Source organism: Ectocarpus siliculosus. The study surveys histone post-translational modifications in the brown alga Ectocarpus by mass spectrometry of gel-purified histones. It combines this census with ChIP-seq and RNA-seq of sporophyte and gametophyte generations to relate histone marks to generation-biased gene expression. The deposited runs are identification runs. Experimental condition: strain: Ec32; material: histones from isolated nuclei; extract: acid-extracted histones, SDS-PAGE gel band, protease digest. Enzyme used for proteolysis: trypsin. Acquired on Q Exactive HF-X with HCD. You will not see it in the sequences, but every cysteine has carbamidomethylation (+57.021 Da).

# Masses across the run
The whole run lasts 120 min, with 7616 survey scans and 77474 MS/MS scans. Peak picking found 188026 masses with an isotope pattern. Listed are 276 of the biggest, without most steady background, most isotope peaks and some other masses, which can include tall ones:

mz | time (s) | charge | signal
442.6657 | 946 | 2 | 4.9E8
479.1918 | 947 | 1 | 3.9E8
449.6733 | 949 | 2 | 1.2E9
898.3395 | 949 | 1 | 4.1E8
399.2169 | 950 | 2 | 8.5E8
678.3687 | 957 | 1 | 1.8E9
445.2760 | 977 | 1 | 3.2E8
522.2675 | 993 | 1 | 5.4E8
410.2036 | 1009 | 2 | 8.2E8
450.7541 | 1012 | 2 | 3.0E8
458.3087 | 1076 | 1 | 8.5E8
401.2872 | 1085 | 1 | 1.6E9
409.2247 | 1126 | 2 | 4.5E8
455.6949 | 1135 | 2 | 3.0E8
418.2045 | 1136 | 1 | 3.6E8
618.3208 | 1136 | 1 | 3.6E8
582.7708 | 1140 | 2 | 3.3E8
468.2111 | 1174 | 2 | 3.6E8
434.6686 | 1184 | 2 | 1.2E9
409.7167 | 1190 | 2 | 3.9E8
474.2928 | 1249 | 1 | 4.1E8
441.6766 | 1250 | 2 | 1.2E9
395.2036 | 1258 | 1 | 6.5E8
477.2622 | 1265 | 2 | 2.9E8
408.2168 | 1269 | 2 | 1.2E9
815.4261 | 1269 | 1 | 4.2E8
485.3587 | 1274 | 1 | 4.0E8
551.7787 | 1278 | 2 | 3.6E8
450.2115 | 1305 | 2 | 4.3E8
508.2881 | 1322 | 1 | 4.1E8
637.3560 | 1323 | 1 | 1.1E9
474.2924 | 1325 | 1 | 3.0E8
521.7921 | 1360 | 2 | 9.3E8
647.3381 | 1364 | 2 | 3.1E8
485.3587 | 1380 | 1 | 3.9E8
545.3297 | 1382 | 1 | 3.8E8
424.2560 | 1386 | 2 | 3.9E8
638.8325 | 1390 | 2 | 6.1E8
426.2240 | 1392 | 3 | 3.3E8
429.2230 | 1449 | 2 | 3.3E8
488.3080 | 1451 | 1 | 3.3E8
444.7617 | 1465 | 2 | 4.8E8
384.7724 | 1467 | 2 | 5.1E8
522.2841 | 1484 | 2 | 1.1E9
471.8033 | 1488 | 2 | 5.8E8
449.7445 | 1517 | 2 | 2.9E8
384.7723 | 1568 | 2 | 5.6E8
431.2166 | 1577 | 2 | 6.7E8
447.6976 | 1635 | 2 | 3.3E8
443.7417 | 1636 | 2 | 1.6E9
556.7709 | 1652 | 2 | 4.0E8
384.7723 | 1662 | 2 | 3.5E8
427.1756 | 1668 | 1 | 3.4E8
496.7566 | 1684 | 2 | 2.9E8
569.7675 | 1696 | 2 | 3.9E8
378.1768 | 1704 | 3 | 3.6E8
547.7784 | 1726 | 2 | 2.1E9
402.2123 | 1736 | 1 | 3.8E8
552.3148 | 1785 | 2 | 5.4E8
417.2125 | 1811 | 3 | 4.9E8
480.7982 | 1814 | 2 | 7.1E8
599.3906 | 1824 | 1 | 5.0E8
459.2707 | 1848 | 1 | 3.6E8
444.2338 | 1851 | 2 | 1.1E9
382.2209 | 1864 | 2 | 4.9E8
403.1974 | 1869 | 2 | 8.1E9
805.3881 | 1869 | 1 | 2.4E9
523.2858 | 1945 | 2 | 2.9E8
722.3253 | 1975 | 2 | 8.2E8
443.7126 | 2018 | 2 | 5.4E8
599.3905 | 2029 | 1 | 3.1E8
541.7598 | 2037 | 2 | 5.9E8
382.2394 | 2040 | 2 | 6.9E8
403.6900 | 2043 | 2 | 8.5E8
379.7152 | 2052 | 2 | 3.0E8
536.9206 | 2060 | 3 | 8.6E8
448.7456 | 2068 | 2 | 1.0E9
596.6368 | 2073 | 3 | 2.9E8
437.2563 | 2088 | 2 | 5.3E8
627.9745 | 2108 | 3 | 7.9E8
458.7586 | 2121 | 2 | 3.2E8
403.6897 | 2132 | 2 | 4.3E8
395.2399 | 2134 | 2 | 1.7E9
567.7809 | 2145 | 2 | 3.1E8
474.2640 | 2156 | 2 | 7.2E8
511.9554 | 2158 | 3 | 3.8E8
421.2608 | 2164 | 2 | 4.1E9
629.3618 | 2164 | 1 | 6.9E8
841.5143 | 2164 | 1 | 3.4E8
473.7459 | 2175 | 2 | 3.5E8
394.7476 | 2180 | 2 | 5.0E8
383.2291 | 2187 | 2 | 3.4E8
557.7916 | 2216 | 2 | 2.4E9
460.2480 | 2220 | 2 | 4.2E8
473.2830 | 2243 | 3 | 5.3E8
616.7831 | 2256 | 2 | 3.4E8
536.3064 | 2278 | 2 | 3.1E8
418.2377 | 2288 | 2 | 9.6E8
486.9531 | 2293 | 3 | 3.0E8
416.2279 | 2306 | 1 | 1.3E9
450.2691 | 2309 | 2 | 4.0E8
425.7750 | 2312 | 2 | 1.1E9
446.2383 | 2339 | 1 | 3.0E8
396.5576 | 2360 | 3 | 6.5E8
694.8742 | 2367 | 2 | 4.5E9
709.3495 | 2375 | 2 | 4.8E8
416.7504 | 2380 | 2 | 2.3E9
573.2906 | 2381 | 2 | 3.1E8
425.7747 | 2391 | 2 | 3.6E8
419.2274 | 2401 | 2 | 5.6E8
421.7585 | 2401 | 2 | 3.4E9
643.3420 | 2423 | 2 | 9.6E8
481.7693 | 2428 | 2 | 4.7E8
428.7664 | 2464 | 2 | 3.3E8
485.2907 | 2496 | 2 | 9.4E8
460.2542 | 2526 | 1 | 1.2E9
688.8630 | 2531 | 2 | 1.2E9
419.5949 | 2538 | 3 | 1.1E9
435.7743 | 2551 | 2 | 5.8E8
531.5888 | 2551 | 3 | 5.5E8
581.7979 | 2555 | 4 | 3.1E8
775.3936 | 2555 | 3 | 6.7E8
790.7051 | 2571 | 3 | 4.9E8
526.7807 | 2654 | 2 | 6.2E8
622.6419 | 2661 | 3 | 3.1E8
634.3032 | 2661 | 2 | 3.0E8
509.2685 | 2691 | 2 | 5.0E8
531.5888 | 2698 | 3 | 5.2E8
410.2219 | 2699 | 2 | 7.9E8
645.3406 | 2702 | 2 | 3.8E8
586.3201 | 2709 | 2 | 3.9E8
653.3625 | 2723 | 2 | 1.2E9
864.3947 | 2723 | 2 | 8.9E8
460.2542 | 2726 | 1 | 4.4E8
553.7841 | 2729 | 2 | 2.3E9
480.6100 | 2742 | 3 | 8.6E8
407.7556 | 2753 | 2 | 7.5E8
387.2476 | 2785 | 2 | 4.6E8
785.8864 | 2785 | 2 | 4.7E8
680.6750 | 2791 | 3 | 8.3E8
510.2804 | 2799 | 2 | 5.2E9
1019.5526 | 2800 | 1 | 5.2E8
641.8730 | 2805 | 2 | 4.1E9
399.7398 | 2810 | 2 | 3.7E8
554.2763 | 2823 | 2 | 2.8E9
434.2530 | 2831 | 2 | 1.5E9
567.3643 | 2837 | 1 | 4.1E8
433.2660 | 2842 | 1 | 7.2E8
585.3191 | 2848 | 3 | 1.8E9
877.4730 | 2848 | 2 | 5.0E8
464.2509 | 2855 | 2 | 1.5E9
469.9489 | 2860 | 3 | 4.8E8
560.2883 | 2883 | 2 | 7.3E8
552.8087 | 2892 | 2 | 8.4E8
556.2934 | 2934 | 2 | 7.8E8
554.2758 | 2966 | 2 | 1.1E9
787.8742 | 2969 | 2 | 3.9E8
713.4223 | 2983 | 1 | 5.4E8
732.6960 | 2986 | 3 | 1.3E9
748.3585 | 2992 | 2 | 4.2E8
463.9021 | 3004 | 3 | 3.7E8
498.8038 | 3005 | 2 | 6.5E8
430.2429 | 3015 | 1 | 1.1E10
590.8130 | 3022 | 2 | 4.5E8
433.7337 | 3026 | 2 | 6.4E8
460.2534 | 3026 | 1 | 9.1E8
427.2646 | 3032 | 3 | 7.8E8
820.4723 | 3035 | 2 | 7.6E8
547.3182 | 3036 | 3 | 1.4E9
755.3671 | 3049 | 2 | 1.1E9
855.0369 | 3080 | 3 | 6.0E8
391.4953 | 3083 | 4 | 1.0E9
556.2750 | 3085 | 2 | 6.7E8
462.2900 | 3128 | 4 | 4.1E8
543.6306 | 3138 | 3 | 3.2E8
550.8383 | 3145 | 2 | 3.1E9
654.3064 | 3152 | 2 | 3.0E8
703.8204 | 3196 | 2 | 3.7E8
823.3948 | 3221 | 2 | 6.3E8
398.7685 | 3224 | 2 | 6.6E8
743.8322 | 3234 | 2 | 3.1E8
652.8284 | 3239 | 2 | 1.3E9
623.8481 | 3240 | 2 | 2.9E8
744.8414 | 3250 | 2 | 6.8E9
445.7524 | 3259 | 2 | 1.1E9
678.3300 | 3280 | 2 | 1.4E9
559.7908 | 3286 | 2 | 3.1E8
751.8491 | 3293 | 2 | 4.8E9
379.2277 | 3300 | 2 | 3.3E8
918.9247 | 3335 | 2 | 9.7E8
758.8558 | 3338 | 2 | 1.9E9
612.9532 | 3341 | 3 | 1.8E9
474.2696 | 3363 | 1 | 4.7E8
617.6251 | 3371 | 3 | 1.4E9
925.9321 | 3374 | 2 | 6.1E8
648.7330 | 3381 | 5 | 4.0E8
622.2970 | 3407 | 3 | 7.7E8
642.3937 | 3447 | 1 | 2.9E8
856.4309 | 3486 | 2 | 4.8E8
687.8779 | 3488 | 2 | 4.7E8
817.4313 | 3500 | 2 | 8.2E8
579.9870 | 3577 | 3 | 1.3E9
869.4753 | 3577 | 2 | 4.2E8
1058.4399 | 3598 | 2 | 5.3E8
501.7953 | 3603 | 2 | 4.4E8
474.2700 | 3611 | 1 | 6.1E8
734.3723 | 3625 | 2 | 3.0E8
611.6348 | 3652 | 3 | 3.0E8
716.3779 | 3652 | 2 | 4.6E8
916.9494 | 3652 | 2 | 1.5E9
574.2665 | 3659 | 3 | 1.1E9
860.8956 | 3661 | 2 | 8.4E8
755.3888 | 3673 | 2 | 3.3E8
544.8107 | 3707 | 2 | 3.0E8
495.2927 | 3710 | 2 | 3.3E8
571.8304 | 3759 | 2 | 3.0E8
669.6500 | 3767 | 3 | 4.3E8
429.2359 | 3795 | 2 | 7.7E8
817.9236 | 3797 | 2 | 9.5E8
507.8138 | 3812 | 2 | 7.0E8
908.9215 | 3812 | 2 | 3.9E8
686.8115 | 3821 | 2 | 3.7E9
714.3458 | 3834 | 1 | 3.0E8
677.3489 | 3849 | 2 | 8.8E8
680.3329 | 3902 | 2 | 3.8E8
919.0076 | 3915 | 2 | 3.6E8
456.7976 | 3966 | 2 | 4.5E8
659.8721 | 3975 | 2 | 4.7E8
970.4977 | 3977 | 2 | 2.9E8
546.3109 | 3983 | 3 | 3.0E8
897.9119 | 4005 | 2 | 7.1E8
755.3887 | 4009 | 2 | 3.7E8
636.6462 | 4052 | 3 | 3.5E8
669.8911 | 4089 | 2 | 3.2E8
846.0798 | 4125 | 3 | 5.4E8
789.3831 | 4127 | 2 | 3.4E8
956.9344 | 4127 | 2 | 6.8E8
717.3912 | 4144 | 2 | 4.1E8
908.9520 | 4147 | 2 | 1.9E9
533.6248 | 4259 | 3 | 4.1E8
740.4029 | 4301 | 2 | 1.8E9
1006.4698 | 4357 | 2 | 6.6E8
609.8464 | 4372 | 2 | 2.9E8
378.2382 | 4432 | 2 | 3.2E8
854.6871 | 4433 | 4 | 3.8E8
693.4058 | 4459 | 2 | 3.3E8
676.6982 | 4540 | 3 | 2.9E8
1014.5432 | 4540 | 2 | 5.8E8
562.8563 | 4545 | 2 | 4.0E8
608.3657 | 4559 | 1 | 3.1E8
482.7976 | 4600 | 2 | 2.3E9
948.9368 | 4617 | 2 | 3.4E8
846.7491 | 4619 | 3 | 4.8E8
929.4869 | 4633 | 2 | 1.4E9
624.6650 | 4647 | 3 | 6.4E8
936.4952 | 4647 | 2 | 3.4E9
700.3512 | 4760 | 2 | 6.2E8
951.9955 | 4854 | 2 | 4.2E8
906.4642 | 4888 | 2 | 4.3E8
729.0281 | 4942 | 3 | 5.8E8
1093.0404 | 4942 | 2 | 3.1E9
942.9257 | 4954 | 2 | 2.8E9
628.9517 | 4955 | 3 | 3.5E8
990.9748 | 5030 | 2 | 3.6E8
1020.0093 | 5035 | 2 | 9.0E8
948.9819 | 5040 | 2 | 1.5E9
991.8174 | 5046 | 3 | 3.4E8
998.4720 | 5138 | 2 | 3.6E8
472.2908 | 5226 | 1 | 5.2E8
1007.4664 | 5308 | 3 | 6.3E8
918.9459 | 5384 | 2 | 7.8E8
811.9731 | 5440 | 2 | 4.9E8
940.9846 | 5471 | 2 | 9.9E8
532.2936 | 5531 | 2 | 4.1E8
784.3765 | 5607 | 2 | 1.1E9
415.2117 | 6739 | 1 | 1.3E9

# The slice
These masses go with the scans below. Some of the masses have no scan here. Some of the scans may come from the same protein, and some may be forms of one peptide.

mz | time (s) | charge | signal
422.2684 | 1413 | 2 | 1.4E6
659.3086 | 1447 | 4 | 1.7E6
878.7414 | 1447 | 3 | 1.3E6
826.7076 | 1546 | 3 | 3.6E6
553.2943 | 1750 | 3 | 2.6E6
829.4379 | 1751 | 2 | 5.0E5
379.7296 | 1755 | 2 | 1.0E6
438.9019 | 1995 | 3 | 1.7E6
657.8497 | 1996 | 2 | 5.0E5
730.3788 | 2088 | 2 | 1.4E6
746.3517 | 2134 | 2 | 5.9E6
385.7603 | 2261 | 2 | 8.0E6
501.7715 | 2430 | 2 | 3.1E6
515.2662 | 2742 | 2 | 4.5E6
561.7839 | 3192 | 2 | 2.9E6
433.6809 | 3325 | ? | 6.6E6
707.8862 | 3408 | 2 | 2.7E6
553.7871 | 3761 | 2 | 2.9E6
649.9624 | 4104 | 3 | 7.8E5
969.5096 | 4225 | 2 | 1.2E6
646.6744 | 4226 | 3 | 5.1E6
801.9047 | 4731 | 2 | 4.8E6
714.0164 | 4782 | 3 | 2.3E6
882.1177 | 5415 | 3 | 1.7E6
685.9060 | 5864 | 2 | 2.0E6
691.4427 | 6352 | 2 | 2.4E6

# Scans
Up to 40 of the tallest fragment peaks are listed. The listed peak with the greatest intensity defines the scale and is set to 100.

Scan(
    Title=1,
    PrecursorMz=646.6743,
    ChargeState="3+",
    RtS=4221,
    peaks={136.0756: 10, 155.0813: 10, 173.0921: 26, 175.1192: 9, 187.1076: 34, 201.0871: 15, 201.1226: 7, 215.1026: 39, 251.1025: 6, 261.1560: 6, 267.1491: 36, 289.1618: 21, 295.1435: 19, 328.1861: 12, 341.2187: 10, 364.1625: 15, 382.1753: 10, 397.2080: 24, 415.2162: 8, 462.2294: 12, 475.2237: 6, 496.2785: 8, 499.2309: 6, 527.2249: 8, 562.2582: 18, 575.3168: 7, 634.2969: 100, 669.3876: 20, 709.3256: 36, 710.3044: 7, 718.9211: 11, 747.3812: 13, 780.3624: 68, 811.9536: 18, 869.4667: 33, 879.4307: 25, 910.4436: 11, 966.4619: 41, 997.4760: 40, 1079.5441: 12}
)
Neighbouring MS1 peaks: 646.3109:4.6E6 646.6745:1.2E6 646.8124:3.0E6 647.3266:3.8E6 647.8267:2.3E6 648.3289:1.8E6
Sequences that fit:
1. AEDGEVPRPLWLLGGSGGK, 0.90
Labelled peaks: 173.0921 is a2+, 187.1076 is y2-NH3+, 201.0871 is b2+, 261.1560 is y3+, 341.2187 is internal LLGG, 462.2294 is y6+, 575.3168 is y7+, 669.3876 is y13++, 718.9211 is y14++, 811.9536 is y16++, 869.4667 is y17++
Probably mixed in: DVLSVAFSADNR, 2+, precursor 647.33. Ions: 175.1192 is y1+, 215.1026 is b2+, 289.1618 is y2+, 328.1861 is b3+, 415.2162 is b4+, 475.2237 is y4+, 562.2582 is y5+, 709.3256 is y6+, 780.3624 is y7+, 879.4307 is y8+, 966.4619 is y9+, 1079.5441 is y10+

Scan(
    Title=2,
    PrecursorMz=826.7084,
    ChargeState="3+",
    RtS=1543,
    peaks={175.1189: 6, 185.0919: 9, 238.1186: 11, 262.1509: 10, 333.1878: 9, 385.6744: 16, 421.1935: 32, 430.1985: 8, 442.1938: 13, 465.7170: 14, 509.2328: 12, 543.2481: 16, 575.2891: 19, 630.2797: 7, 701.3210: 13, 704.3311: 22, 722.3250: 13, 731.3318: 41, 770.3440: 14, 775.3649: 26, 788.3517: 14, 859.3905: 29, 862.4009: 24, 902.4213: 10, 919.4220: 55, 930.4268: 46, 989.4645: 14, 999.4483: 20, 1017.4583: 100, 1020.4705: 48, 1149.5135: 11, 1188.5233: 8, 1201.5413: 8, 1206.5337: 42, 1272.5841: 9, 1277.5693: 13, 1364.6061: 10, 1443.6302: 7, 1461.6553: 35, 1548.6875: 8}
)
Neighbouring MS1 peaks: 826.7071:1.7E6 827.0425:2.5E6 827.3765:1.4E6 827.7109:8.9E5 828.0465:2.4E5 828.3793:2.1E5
Sequences that fit:
1. RAEADSASAASPSAGETGSAENQASR, 0.99
Labelled peaks: 175.1189 is y1+, 185.0919 is internal SP, 262.1509 is y2+, 333.1878 is y3+, 385.6744 is b8-H2O++, 421.1935 is b9-H2O++, 430.1985 is b9++, 442.1938 is internal PSAGE, 465.7170 is b10++, 509.2328 is b11++, 543.2481 is b5+, 575.2891 is y5+, 630.2797 is b6+, 701.3210 is b7+, 704.3311 is y6+, 722.3250 is y15-H2O++, 731.3318 is y15++, 770.3440 is b8-H2O+, 775.3649 is y7+, 788.3517 is b8+, 859.3905 is b9+, 862.4009 is y8+, 919.4220 is y9+, 930.4268 is b10+, 989.4645 is a11+, 999.4483 is b11-H2O+, 1017.4583 is b11+, 1020.4705 is y10+, 1149.5135 is y11+, 1188.5233 is y12-H2O+, 1201.5413 is b13+, 1206.5337 is y12+, 1272.5841 is b14+, 1277.5693 is y13+, 1364.6061 is y14+, 1461.6553 is y15+, 1548.6875 is y16+

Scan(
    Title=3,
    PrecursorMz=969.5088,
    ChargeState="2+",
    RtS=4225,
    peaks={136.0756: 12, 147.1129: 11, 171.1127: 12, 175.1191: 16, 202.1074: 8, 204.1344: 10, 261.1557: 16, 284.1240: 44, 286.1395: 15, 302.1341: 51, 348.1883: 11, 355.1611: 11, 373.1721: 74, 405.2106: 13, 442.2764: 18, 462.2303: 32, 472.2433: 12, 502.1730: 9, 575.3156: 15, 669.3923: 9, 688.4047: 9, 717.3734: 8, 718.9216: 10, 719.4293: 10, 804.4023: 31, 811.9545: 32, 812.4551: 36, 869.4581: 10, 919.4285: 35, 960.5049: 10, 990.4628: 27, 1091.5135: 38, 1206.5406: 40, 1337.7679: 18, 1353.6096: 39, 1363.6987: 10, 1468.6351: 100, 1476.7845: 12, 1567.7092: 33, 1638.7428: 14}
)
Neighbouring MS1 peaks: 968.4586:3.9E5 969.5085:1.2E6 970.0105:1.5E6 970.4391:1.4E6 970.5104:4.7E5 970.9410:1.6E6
Same neutral mass as scan 1, at another charge and at about the same time. Shared peaks include that scan's y3+, y6+, y7+, y13++, y14++ and y16++.
Sequences that fit:
1. AEDGEVPRPLWLLGGSGGK, 0.99
Labelled peaks: 147.1129 is y1+, 204.1344 is y2+, 261.1557 is y3+, 286.1395 is internal GEV, 348.1883 is y4+, 405.2106 is y5+, 462.2303 is y6+, 502.1730 is b5+, 575.3156 is y7+, 669.3923 is y13++, 688.4047 is y8+, 718.9216 is y14++, 719.4293 is y14++ isotope, 811.9545 is y16++, 812.4551 is y16++ isotope, 960.5049 is precursor-H2O++, 1337.7679 is y13+, 1363.6987 is b12+, 1476.7845 is b13+

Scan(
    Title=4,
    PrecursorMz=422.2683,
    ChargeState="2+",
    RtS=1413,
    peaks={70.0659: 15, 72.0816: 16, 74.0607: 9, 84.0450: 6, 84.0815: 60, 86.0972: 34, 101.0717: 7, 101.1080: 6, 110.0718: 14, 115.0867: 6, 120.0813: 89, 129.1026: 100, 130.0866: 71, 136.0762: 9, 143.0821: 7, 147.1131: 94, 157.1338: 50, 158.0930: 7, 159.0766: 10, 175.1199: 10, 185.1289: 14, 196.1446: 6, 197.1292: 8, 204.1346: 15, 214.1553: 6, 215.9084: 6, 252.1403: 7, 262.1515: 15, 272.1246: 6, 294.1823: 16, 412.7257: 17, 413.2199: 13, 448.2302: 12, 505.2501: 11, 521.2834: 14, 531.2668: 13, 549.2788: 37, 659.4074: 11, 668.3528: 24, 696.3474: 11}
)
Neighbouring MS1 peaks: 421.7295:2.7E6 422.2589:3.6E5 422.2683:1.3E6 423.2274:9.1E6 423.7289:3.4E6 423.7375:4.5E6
Sequences that fit: none found

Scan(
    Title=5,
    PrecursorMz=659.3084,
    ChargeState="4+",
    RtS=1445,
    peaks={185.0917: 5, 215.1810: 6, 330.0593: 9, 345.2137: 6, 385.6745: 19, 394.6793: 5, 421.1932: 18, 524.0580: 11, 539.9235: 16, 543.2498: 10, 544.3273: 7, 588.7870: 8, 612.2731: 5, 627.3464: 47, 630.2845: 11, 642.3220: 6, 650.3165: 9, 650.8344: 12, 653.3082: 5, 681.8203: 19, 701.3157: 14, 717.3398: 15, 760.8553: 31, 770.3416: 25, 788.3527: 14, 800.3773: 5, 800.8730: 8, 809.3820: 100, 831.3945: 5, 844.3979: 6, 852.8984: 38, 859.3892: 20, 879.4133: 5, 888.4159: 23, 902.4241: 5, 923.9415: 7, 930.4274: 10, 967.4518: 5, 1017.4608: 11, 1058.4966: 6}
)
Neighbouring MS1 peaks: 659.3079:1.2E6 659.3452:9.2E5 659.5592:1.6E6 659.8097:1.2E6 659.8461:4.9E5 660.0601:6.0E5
Compared with scan 2, the neutral mass is about 156.10 Da heavier. Recurring here: scan 2's b5+, b6+, b7+, b8+, b9+, b10+ and b11+. Moved by the same mass, divided by the ion's charge: scan 2's y15++ to 809.3820 (y16++ here).
Sequences that fit:
1. RAEADSASAASPSAGETGSAENQASRR, 0.90
Labelled peaks: 185.0917 is internal SP, 385.6745 is b8-H2O++, 394.6793 is b8++, 421.1932 is b9-H2O++, 539.9235 is y16+++, 543.2498 is b5+, 588.7870 is y11++, 612.2731 is b6-H2O+, 630.2845 is b6+, 653.3082 is y12++, 681.8203 is y13++, 701.3157 is b7+, 717.3398 is y14++, 760.8553 is y15++, 770.3416 is b8-H2O+, 788.3527 is b8+, 800.3773 is y16-H2O++, 800.8730 is y16-NH3++, 809.3820 is y16++, 831.3945 is a9+, 852.8984 is y17++, 859.3892 is b9+, 879.4133 is y18-H2O++, 888.4159 is y18++, 923.9415 is y19++, 930.4274 is b10+, 967.4518 is y20++, 1017.4608 is b11+, 1058.4966 is y10-NH3+

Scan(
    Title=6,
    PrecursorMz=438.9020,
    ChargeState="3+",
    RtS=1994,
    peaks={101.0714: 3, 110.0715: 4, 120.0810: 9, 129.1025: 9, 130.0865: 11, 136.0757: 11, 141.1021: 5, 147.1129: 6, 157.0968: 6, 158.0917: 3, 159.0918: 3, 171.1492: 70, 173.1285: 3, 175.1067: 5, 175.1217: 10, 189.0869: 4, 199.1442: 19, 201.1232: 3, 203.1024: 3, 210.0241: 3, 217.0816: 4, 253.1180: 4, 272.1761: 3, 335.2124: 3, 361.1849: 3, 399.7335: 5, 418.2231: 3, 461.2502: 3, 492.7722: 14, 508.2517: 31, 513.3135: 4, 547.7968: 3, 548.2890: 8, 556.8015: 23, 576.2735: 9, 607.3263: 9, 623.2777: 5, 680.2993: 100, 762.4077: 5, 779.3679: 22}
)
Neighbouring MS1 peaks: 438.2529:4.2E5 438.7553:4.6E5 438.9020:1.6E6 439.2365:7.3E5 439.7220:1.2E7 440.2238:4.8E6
Sequences that fit:
1. TTQWERPLQR, 0.99
Labelled peaks: 101.0714 is Imm-Q, 158.0917 is y1-NH3+, 159.0918 is Imm-W, 175.1067 is a2+, 175.1217 is y1+, 203.1024 is b2+, 335.2124 is y5++, 399.7335 is y6++, 492.7722 is y7++, 513.3135 is y4+, 547.7968 is y8-H2O++, 548.2890 is y8-NH3++, 556.8015 is y8++, 607.3263 is y9++
Probably mixed in: VVGDFGER, 2+, precursor 439.72. Ions: 199.1442 is b2+, 361.1849 is y3+, 508.2517 is y4+, 623.2777 is y5+, 680.2993 is y6+, 779.3679 is y7+

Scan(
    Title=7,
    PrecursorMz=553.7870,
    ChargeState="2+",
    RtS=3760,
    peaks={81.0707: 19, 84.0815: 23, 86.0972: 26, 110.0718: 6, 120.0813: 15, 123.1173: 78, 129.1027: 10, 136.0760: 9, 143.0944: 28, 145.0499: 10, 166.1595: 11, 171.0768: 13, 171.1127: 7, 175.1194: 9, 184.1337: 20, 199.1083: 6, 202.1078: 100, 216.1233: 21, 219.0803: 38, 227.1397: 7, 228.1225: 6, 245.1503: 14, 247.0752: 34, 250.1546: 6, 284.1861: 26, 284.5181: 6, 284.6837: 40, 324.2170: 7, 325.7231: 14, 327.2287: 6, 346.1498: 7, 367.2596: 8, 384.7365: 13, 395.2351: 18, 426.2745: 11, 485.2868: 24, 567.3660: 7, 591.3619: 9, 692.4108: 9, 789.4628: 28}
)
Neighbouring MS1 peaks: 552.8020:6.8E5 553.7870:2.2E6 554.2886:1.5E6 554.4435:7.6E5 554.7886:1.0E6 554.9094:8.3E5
Sequences that fit:
1. DMAPTAVFVR, 0.99
Labelled peaks: 120.0813 is Imm-F, 175.1194 is y1+, 219.0803 is a2+, 247.0752 is b2+, 395.2351 is y7++, 591.3619 is y5+, 692.4108 is y6+, 789.4628 is y7+

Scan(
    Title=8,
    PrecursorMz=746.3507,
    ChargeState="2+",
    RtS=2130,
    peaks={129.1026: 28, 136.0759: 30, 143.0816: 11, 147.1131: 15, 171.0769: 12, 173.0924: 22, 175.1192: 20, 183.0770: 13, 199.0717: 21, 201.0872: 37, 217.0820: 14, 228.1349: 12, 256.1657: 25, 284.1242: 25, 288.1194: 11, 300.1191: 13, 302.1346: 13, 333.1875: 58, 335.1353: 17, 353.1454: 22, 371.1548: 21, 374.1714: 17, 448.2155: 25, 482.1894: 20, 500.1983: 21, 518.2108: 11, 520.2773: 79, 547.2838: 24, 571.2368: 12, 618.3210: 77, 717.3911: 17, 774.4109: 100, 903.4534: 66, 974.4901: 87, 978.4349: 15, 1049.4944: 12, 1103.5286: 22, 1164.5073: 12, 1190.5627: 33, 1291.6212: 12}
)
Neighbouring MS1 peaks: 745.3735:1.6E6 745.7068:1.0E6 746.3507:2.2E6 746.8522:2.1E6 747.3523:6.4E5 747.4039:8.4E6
Sequences that fit:
1. EATSEAEGVAVDGTR, 0.99
Labelled peaks: 173.0924 is a2+, 175.1192 is y1+, 183.0770 is b2-H2O+, 199.0717 is internal SE-H2O, 201.0872 is b2+, 217.0820 is internal SE, 228.1349 is internal GVA, 284.1242 is b3-H2O+, 288.1194 is internal SEA, 302.1346 is b3+, 333.1875 is y3+, 371.1548 is b4-H2O+, 448.2155 is y4+, 500.1983 is b5-H2O+, 518.2108 is b5+, 547.2838 is y5+, 571.2368 is b6-H2O+, 618.3210 is y6+, 717.3911 is y7+, 774.4109 is y8+, 903.4534 is y9+, 974.4901 is y10+, 1103.5286 is y11+, 1190.5627 is y12+, 1291.6212 is y13+

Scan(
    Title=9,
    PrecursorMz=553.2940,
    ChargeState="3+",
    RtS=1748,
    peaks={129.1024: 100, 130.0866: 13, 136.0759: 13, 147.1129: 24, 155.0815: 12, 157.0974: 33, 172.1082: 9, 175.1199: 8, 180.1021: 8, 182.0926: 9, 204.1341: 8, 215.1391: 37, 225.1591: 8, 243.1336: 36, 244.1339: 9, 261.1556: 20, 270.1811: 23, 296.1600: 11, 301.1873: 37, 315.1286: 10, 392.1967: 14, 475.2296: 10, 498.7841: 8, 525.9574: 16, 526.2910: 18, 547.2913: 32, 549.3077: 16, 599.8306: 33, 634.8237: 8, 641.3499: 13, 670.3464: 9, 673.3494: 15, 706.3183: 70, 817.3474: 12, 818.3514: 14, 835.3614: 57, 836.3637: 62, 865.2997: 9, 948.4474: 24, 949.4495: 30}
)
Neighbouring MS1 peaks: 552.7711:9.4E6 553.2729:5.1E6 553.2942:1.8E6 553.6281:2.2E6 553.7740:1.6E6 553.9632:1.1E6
Sequences that fit:
1. QALM(+15.99)TTVSRPANAPGK, 0.90
Labelled peaks: 129.1024 is y1-H2O+, 130.0866 is y1-NH3+, 147.1129 is y1+, 172.1082 is a2+, 182.0926 is b2-H2O+, 204.1341 is y2+, 296.1600 is b3-NH3+, 301.1873 is y3+, 498.7841 is y10++, 547.2913 is precursor-H2O+++, 549.3077 is y11++, 599.8306 is y12++, 634.8237 is b12-H2O++, 641.3499 is y13-CH4SO++, 670.3464 is b13-H2O++, 673.3494 is y13++
Probably mixed in: GVIEGQEMNK, 2+, precursor 552.77. Ions: 157.0974 is b2+, 261.1556 is y2+, 270.1811 is b3+, 392.1967 is y3+, 706.3183 is y6+, 835.3614 is y7+, 948.4474 is y8+

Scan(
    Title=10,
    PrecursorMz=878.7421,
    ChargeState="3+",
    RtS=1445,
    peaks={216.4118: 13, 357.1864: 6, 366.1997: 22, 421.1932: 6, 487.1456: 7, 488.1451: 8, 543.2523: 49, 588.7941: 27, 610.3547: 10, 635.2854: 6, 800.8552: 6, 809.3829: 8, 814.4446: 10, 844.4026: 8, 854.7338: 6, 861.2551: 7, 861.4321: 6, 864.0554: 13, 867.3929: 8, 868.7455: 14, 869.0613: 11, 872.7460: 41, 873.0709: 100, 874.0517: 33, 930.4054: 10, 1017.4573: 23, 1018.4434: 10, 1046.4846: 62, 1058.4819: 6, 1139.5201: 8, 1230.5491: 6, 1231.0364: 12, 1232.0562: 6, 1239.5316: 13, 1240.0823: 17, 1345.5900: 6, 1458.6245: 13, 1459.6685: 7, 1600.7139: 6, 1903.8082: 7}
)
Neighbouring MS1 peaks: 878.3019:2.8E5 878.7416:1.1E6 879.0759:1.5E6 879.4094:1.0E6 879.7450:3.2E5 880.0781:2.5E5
Same neutral mass as scan 5, in a different charge state and at about the same time. Shared peaks include that scan's b5+, b11+, y11++ and y16++.
Sequences that fit:
1. RAEADSASAASPSAGETGSAENQASRR, 0.60
Labelled peaks: 357.1864 is b3+, 366.1997 is y6++, 421.1932 is b9-H2O++, 543.2523 is b5+, 588.7941 is y11++, 800.8552 is y16-NH3++, 809.3829 is y16++, 872.7460 is precursor-H2O+++, 873.0709 is precursor-NH3+++, 1017.4573 is b11+, 1046.4846 is y22++, 1058.4819 is y10-NH3+, 1139.5201 is y24++, 1230.5491 is b26++, 1231.0364 is y26-NH3++, 1345.5900 is y13-NH3+, 1458.6245 is b16+, 1600.7139 is y16-NH3+, 1903.8082 is b21+

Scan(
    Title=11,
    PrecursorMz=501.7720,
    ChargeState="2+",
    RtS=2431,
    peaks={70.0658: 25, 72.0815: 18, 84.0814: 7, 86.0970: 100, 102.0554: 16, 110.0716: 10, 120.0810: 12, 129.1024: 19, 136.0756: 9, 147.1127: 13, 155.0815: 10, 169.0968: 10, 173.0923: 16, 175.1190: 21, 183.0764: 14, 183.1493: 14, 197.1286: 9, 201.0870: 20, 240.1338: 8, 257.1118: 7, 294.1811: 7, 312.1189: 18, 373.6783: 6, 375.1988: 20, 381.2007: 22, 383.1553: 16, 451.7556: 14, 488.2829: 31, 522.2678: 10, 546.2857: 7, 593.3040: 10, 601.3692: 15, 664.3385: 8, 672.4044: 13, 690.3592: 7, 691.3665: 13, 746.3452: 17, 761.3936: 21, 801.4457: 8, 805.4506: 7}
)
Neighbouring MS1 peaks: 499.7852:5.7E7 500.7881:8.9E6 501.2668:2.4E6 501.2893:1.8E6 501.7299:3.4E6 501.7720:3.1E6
Sequences that fit:
1. GAIPAAPSYR, 0.90
Labelled peaks: 70.0658 is Imm-P, 86.0970 is Imm-L/I, 136.0756 is Imm-Y, 175.1190 is y1+, 240.1338 is internal PAA, 381.2007 is y7++, 522.2678 is y4+, 593.3040 is y5+, 664.3385 is y6+, 761.3936 is y7+
Probably mixed in: EAEALLAER, 2+, precursor 501.27. Ions: 201.0870 is b2+, 375.1988 is y3+, 488.2829 is y4+, 601.3692 is y5+, 672.4044 is y6+, 801.4457 is y7+

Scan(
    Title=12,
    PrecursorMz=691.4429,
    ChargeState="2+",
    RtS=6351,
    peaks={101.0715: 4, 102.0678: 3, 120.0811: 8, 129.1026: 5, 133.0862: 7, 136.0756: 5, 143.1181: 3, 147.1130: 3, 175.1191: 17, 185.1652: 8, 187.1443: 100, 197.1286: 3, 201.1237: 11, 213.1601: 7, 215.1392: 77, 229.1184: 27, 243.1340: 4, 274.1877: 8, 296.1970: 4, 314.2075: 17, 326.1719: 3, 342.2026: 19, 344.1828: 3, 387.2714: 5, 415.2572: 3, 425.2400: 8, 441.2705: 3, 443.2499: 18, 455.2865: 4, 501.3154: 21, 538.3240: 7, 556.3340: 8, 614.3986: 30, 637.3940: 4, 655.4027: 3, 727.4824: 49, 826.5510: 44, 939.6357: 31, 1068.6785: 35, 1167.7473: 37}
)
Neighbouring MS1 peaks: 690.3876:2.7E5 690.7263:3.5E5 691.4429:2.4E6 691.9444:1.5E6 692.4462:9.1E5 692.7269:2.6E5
Sequences that fit:
1. TIVELVLLNLVR, 0.99
Labelled peaks: 175.1191 is y1+, 185.1652 is internal IV-CO, 187.1443 is a2+, 197.1286 is b2-H2O+, 201.1237 is internal VE-CO, 213.1601 is internal IV, 215.1392 is b2+, 229.1184 is internal VE, 243.1340 is internal EL, 274.1877 is y2+, 296.1970 is b3-H2O+, 314.2075 is b3+, 342.2026 is internal IVE, 387.2714 is y3+, 415.2572 is a4+, 425.2400 is b4-H2O+, 441.2705 is internal VELV, 443.2499 is b4+, 455.2865 is internal IVEL, 501.3154 is y4+, 538.3240 is b5-H2O+, 556.3340 is b5+, 614.3986 is y5+, 637.3940 is b6-H2O+, 655.4027 is b6+, 727.4824 is y6+, 826.5510 is y7+, 939.6357 is y8+, 1068.6785 is y9+, 1167.7473 is y10+

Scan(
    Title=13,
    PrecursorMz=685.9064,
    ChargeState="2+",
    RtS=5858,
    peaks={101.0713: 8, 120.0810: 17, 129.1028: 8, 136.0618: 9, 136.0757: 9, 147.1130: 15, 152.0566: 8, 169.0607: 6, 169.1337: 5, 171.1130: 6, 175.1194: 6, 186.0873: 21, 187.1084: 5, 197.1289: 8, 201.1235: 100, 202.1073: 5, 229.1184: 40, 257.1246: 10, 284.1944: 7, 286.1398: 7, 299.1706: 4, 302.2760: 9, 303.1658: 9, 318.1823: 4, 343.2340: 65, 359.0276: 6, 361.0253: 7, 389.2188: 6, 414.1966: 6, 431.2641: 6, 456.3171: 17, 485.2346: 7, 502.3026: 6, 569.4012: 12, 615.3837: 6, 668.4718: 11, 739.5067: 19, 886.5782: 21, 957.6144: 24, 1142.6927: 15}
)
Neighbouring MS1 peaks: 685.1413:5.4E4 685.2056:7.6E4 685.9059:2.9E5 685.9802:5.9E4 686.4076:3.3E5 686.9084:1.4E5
Sequences that fit:
1. DIGQAFAVLLPVK, 0.99
Labelled peaks: 101.0713 is Imm-Q, 120.0810 is Imm-F, 129.1028 is y1-H2O+, 147.1130 is y1+, 169.1337 is internal PV-CO, 171.1130 is internal IG, 186.0873 is internal GQ, 197.1289 is internal PV, 201.1235 is a2+, 229.1184 is b2+, 257.1246 is internal GQA, 284.1944 is internal AVL, 286.1398 is b3+, 299.1706 is internal IGQ, 318.1823 is internal FAV, 343.2340 is y3+, 389.2188 is internal AFAV, 414.1966 is b4+, 431.2641 is internal FAVL, 456.3171 is y4+, 485.2346 is b5+, 569.4012 is y5+, 668.4718 is y6+, 739.5067 is y7+, 886.5782 is y8+, 957.6144 is y9+, 1142.6927 is y11+

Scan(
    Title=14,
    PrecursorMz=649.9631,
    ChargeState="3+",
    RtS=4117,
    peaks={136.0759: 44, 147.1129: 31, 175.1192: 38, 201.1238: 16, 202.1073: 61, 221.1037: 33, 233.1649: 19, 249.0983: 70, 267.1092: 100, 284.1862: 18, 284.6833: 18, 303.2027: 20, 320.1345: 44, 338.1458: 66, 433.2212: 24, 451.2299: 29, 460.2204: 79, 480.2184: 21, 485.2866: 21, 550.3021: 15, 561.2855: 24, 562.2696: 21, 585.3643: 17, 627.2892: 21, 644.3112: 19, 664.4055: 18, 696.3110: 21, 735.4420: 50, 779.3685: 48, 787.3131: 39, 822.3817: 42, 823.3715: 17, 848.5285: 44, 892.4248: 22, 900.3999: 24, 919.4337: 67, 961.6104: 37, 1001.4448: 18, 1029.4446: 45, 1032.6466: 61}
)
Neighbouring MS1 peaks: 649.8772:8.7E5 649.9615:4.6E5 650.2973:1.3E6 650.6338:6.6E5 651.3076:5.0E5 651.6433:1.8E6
Sequences that fit: unassigned
Seems to contain ions of: EHALLAFTLGVK, 2+, precursor 649.88. Ions: 147.1129 is y1+, 267.1092 is b2+, 303.2027 is y3+, 338.1458 is b3+, 451.2299 is b4+, 664.4055 is y6+, 735.4420 is y7+, 848.5285 is y8+, 961.6104 is y9+, 1032.6466 is y10+

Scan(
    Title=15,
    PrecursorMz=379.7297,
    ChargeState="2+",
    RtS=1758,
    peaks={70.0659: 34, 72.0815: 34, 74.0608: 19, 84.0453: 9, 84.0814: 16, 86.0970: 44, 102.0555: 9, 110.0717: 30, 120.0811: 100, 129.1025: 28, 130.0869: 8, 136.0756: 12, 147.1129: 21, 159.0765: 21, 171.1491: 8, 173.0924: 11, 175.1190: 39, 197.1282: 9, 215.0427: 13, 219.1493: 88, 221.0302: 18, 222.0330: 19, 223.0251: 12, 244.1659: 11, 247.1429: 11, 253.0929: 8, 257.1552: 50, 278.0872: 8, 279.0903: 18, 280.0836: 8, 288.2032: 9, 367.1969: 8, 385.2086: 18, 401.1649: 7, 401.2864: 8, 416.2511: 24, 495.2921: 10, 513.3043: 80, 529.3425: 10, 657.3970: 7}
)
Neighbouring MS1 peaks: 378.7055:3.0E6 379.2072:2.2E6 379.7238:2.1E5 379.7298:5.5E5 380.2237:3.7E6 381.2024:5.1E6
Sequences that fit:
1. TGAQLLR, 0.99
Labelled peaks: 74.0608 is a1+, 84.0453 is Imm-Q-NH3, 86.0970 is Imm-L/I, 159.0765 is b2+, 175.1190 is y1+, 288.2032 is y2+, 401.2864 is y3+, 529.3425 is y4+

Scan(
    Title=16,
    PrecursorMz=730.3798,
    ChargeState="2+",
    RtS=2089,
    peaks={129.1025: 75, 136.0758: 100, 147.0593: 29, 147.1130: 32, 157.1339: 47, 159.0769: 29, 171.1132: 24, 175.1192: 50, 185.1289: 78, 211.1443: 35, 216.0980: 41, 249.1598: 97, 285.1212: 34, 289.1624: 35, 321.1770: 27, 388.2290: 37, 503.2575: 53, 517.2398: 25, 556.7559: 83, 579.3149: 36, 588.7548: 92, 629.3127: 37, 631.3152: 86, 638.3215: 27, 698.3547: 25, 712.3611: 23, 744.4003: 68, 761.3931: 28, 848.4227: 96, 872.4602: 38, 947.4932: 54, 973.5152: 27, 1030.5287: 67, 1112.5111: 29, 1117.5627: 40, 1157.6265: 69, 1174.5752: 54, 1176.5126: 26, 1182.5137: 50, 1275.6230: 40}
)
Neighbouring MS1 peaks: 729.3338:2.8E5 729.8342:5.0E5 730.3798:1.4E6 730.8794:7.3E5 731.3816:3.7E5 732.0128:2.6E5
Sequences that fit:
1. GGSTPLVSTSAAQQR, 0.90
Labelled peaks: 175.1192 is y1+, 285.1212 is b4-H2O+, 579.3149 is y11++, 761.3931 is y7+, 848.4227 is y8+, 947.4932 is y9+, 1157.6265 is y11+

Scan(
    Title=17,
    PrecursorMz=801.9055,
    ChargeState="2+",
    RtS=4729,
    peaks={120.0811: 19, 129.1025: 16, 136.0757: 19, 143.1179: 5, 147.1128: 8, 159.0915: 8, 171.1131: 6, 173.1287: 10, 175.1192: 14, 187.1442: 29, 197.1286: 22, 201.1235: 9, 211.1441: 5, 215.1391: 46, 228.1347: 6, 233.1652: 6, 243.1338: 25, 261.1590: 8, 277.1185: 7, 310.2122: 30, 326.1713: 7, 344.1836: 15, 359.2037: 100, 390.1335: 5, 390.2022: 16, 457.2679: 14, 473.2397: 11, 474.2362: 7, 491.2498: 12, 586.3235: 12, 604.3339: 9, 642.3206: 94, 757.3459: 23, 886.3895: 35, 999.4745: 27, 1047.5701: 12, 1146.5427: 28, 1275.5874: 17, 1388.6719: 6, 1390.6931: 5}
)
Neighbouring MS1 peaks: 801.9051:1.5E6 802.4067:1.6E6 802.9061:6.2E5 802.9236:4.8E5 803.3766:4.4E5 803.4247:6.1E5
Sequences that fit:
1. ITIEFLEDPADPSR, 0.99
Labelled peaks: 120.0811 is Imm-F, 175.1192 is y1+, 187.1442 is a2+, 197.1286 is b2-H2O+, 215.1391 is b2+, 233.1652 is internal FL-CO, 243.1338 is internal IE, 261.1590 is internal FL, 277.1185 is internal EF, 310.2122 is b3-H2O+, 326.1713 is internal TIE-H2O, 344.1836 is internal TIE, 359.2037 is y3+, 390.2022 is internal IEF, 457.2679 is b4+, 491.2498 is internal TIEF, 586.3235 is b5-H2O+, 604.3339 is b5+, 642.3206 is y6+, 757.3459 is y7+, 886.3895 is y8+, 999.4745 is y9+, 1146.5427 is y10+, 1275.5874 is y11+, 1388.6719 is y12+

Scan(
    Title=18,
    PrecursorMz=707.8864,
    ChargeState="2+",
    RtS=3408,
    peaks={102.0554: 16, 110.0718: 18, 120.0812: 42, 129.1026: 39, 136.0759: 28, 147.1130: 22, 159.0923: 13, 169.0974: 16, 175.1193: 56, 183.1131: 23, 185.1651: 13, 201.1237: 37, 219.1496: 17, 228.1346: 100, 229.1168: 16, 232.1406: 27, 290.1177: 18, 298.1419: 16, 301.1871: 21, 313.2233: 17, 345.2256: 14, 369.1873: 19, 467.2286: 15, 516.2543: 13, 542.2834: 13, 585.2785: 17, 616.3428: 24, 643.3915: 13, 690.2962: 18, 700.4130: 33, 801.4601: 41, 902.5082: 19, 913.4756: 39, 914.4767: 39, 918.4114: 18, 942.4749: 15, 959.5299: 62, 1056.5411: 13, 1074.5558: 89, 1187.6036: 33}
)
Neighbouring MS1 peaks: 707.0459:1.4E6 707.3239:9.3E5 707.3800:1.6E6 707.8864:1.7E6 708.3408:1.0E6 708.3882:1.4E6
Sequences that fit:
1. AGVIDGTTGGQLLGR, 0.99
Labelled peaks: 175.1193 is y1+, 201.1237 is internal ID-CO, 228.1346 is b3+, 229.1168 is internal ID, 232.1406 is y2+, 345.2256 is y3+, 643.3915 is y6+, 700.4130 is y7+, 801.4601 is y8+, 902.5082 is y9+, 959.5299 is y10+, 1056.5411 is y11-H2O+, 1074.5558 is y11+

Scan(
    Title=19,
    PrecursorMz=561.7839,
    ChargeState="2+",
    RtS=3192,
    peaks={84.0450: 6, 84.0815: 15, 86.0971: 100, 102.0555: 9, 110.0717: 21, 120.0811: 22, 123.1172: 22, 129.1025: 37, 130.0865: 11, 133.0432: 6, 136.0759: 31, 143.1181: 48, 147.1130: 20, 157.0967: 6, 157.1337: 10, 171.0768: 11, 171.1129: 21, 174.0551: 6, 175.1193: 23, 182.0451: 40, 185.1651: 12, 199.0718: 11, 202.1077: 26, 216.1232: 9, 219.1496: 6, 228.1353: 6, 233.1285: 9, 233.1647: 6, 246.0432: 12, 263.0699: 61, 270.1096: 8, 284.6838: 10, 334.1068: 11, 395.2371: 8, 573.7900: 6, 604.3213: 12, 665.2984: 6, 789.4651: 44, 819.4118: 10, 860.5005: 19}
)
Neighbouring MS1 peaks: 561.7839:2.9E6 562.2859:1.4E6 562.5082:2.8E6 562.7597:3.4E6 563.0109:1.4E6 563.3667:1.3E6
Compared with scan 7, this peptide measures about 15.99 Da heavier. Shared peaks include scan 7's y1+, y7+ and y7++. Shifted by that mass: scan 7's b2+ to 263.0699.
Sequences that fit:
1. DM(+15.99)APTAVFVR, 0.90
Labelled peaks: 120.0811 is Imm-F, 175.1193 is y1+, 199.0718 is b2-CH4SO+, 263.0699 is b2+, 270.1096 is b3-CH4SO+, 334.1068 is b3+, 395.2371 is y7++, 789.4651 is y7+, 860.5005 is y8+

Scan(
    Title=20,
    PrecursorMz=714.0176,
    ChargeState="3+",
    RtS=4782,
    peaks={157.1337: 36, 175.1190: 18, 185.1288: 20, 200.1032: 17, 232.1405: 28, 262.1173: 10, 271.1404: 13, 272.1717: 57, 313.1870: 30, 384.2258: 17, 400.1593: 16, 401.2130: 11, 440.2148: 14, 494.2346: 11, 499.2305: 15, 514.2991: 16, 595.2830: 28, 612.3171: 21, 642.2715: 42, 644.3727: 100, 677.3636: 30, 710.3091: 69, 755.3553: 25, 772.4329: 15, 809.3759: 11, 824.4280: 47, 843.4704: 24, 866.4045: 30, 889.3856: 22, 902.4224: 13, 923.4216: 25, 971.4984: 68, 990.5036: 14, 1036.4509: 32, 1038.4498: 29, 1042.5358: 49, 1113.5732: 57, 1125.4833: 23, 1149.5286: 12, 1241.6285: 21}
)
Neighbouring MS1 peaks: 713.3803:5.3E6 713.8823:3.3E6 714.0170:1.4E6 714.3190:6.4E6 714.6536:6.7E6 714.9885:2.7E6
Sequences that fit:
1. DFHVFGGEFLM(+15.99)AQPASTLR at M+1, 0.99
Labelled peaks: 175.1190 is y1+, 262.1173 is internal FGG, 400.1593 is b3+, 499.2305 is b4+, 644.3727 is y6+, 772.4329 is y7+, 843.4704 is y8+, 889.3856 is b8+, 990.5036 is y9+, 1036.4509 is b9+, 1149.5286 is b10+

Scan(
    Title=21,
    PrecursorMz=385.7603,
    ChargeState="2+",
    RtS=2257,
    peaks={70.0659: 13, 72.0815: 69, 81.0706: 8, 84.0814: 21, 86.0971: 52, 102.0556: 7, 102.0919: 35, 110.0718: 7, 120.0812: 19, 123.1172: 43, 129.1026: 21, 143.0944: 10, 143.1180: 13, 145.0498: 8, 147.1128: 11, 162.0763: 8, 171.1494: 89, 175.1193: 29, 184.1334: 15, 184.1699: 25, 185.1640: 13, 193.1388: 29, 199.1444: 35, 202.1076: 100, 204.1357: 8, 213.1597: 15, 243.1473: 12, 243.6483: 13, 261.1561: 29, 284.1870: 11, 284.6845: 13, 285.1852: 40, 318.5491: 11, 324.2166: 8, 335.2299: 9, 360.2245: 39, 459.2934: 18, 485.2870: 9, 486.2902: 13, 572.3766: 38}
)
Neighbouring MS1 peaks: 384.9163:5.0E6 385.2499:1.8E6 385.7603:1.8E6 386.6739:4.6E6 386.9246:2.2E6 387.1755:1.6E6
Sequences that fit:
1. VVIVVGGK, 0.99
Labelled peaks: 72.0815 is Imm-V, 84.0814 is Imm-K-NH3, 86.0971 is Imm-L/I, 129.1026 is y1-H2O+, 147.1128 is y1+, 171.1494 is a2+, 185.1640 is internal VI-CO, 199.1444 is b2+, 204.1357 is y2+, 213.1597 is internal VI, 243.1473 is y3-H2O+, 261.1561 is y3+, 360.2245 is y4+, 459.2934 is y5+, 572.3766 is y6+

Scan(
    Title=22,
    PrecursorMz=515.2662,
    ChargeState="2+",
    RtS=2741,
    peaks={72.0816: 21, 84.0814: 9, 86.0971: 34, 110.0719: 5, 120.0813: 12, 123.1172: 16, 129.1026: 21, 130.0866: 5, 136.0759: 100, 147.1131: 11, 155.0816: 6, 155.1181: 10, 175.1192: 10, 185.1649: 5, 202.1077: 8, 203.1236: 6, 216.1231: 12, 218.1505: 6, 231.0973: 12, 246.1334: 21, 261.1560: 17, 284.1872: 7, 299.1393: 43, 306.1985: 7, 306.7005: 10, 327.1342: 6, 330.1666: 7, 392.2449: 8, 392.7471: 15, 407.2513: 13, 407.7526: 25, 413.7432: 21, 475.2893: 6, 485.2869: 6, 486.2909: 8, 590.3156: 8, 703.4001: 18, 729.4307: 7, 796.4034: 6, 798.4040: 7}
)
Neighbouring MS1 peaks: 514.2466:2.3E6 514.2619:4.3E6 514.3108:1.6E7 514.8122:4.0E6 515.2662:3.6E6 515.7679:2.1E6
Sequences that fit:
1. YYLDTINK, 0.99
Labelled peaks: 84.0814 is Imm-K-NH3, 86.0971 is Imm-L/I, 129.1026 is y1-H2O+, 130.0866 is y1-NH3+, 136.0759 is Imm-Y, 147.1131 is y1+, 261.1560 is y2+, 299.1393 is a2+, 327.1342 is b2+, 330.1666 is internal LDT, 475.2893 is y4+, 590.3156 is y5+, 703.4001 is y6+

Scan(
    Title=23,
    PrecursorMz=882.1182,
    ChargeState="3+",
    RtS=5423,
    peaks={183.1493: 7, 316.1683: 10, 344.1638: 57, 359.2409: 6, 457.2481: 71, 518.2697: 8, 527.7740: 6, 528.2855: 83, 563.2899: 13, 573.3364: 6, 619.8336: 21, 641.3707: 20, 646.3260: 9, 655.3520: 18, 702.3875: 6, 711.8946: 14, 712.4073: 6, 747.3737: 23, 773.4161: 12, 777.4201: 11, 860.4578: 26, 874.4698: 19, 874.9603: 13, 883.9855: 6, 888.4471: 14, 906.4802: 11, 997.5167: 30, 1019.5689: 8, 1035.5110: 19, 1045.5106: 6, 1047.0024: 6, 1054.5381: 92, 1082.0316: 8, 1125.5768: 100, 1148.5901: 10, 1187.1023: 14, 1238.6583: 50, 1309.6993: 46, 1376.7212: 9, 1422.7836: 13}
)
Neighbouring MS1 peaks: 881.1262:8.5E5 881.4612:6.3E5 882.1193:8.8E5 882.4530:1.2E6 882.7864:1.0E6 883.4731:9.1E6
Sequences that fit:
1. AVTPLAEEEEAKDLLFDAEVDAIR, 0.90
Labelled peaks: 359.2409 is y3+, 457.2481 is y4-NH3+, 573.3364 is y5+, 702.3875 is y6+, 773.4161 is y7+, 888.4471 is y8+, 1035.5110 is y9+, 1082.0316 is y19++, 1148.5901 is y10+, 1187.1023 is y21++, 1376.7212 is y12+

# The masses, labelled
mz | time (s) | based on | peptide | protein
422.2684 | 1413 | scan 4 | unknown | -
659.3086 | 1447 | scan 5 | RAEADSASAASPSAGETGSAENQASRR | Uncharacterized protein (D7FND7)
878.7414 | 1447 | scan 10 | RAEADSASAASPSAGETGSAENQASRR (uncertain) | Uncharacterized protein (D7FND7), if the peptide is right
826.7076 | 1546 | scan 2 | RAEADSASAASPSAGETGSAENQASR | Uncharacterized protein (D7FND7)
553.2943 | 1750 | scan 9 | QALM(+15.99)TTVSRPANAPGK | Uncharacterized protein (D7FND7)
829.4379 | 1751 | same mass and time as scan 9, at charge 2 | QALM(+15.99)TTVSRPANAPGK | Uncharacterized protein (D7FND7)
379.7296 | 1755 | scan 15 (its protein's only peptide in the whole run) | TGAQLLR | UBX domain-containing protein (D8LLD2) (rests on one peptide)
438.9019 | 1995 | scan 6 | TTQWERPLQR | Similar to neural cell expressed, developmentally down-regulated 4-like (D7FP34)
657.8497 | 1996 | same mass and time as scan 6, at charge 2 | TTQWERPLQR | Similar to neural cell expressed, developmentally down-regulated 4-like (D7FP34)
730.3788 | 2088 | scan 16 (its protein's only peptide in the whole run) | GGSTPLVSTSAAQQR | Ferredoxin (D7G5N8) (rests on one peptide)
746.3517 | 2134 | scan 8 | EATSEAEGVAVDGTR | Uncharacterized protein (D7FND7)
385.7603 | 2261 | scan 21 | VVIVVGGK | Uncharacterized protein (D7FND7)
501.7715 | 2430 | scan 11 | GAIPAAPSYR | Similar to neural cell expressed, developmentally down-regulated 4-like (D7FP34)
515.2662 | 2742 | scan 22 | YYLDTINK | Similar to neural cell expressed, developmentally down-regulated 4-like (D7FP34)
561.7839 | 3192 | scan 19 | DM(+15.99)APTAVFVR | Uncharacterized protein (D7FND7)
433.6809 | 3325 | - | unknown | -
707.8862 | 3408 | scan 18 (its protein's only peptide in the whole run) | AGVIDGTTGGQLLGR | ROK family glucokinase (D8LC70) (rests on one peptide)
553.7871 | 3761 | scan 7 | DMAPTAVFVR | Uncharacterized protein (D7FND7)
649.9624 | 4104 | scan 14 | unknown | -
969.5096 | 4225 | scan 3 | AEDGEVPRPLWLLGGSGGK | Uncharacterized protein (D7FND7)
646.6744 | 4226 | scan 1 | AEDGEVPRPLWLLGGSGGK | Uncharacterized protein (D7FND7)
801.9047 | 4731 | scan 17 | ITIEFLEDPADPSR | Uncharacterized protein (D7FND7)
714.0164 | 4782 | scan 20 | DFHVFGGEFLM(+15.99)AQPASTLR at M+1 | LCYB
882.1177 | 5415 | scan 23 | AVTPLAEEEEAKDLLFDAEVDAIR | LCYB
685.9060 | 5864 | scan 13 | DIGQAFAVLLPVK | GMPS
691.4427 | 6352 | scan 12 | TIVELVLLNLVR | Uncharacterized protein (D7FND7)

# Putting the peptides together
- Scans 1, 2, 3, 5, 7, 8, 9, 12, 17, 19 and 21: 9 peptides of Uncharacterized protein (Esi_0179_0035, D7FND7). These scans cover residues 76-90, 111-157, 163-170, 190-203 and 215-251 of its 709 residues. Scan 10 may belong here too.
- Scans 6, 11 and 22: 3 peptides of Similar to neural cell expressed, developmentally down-regulated 4-like (Esi_0185_0012, D7FP34). These scans cover residues 466-483 and 554-563 of its 647 residues.
- Scans 20 and 23: 2 peptides of lycopene beta-cyclase (LCYB, D8LTG3). These scans cover residues 393-411 and 482-505 of its 540 residues.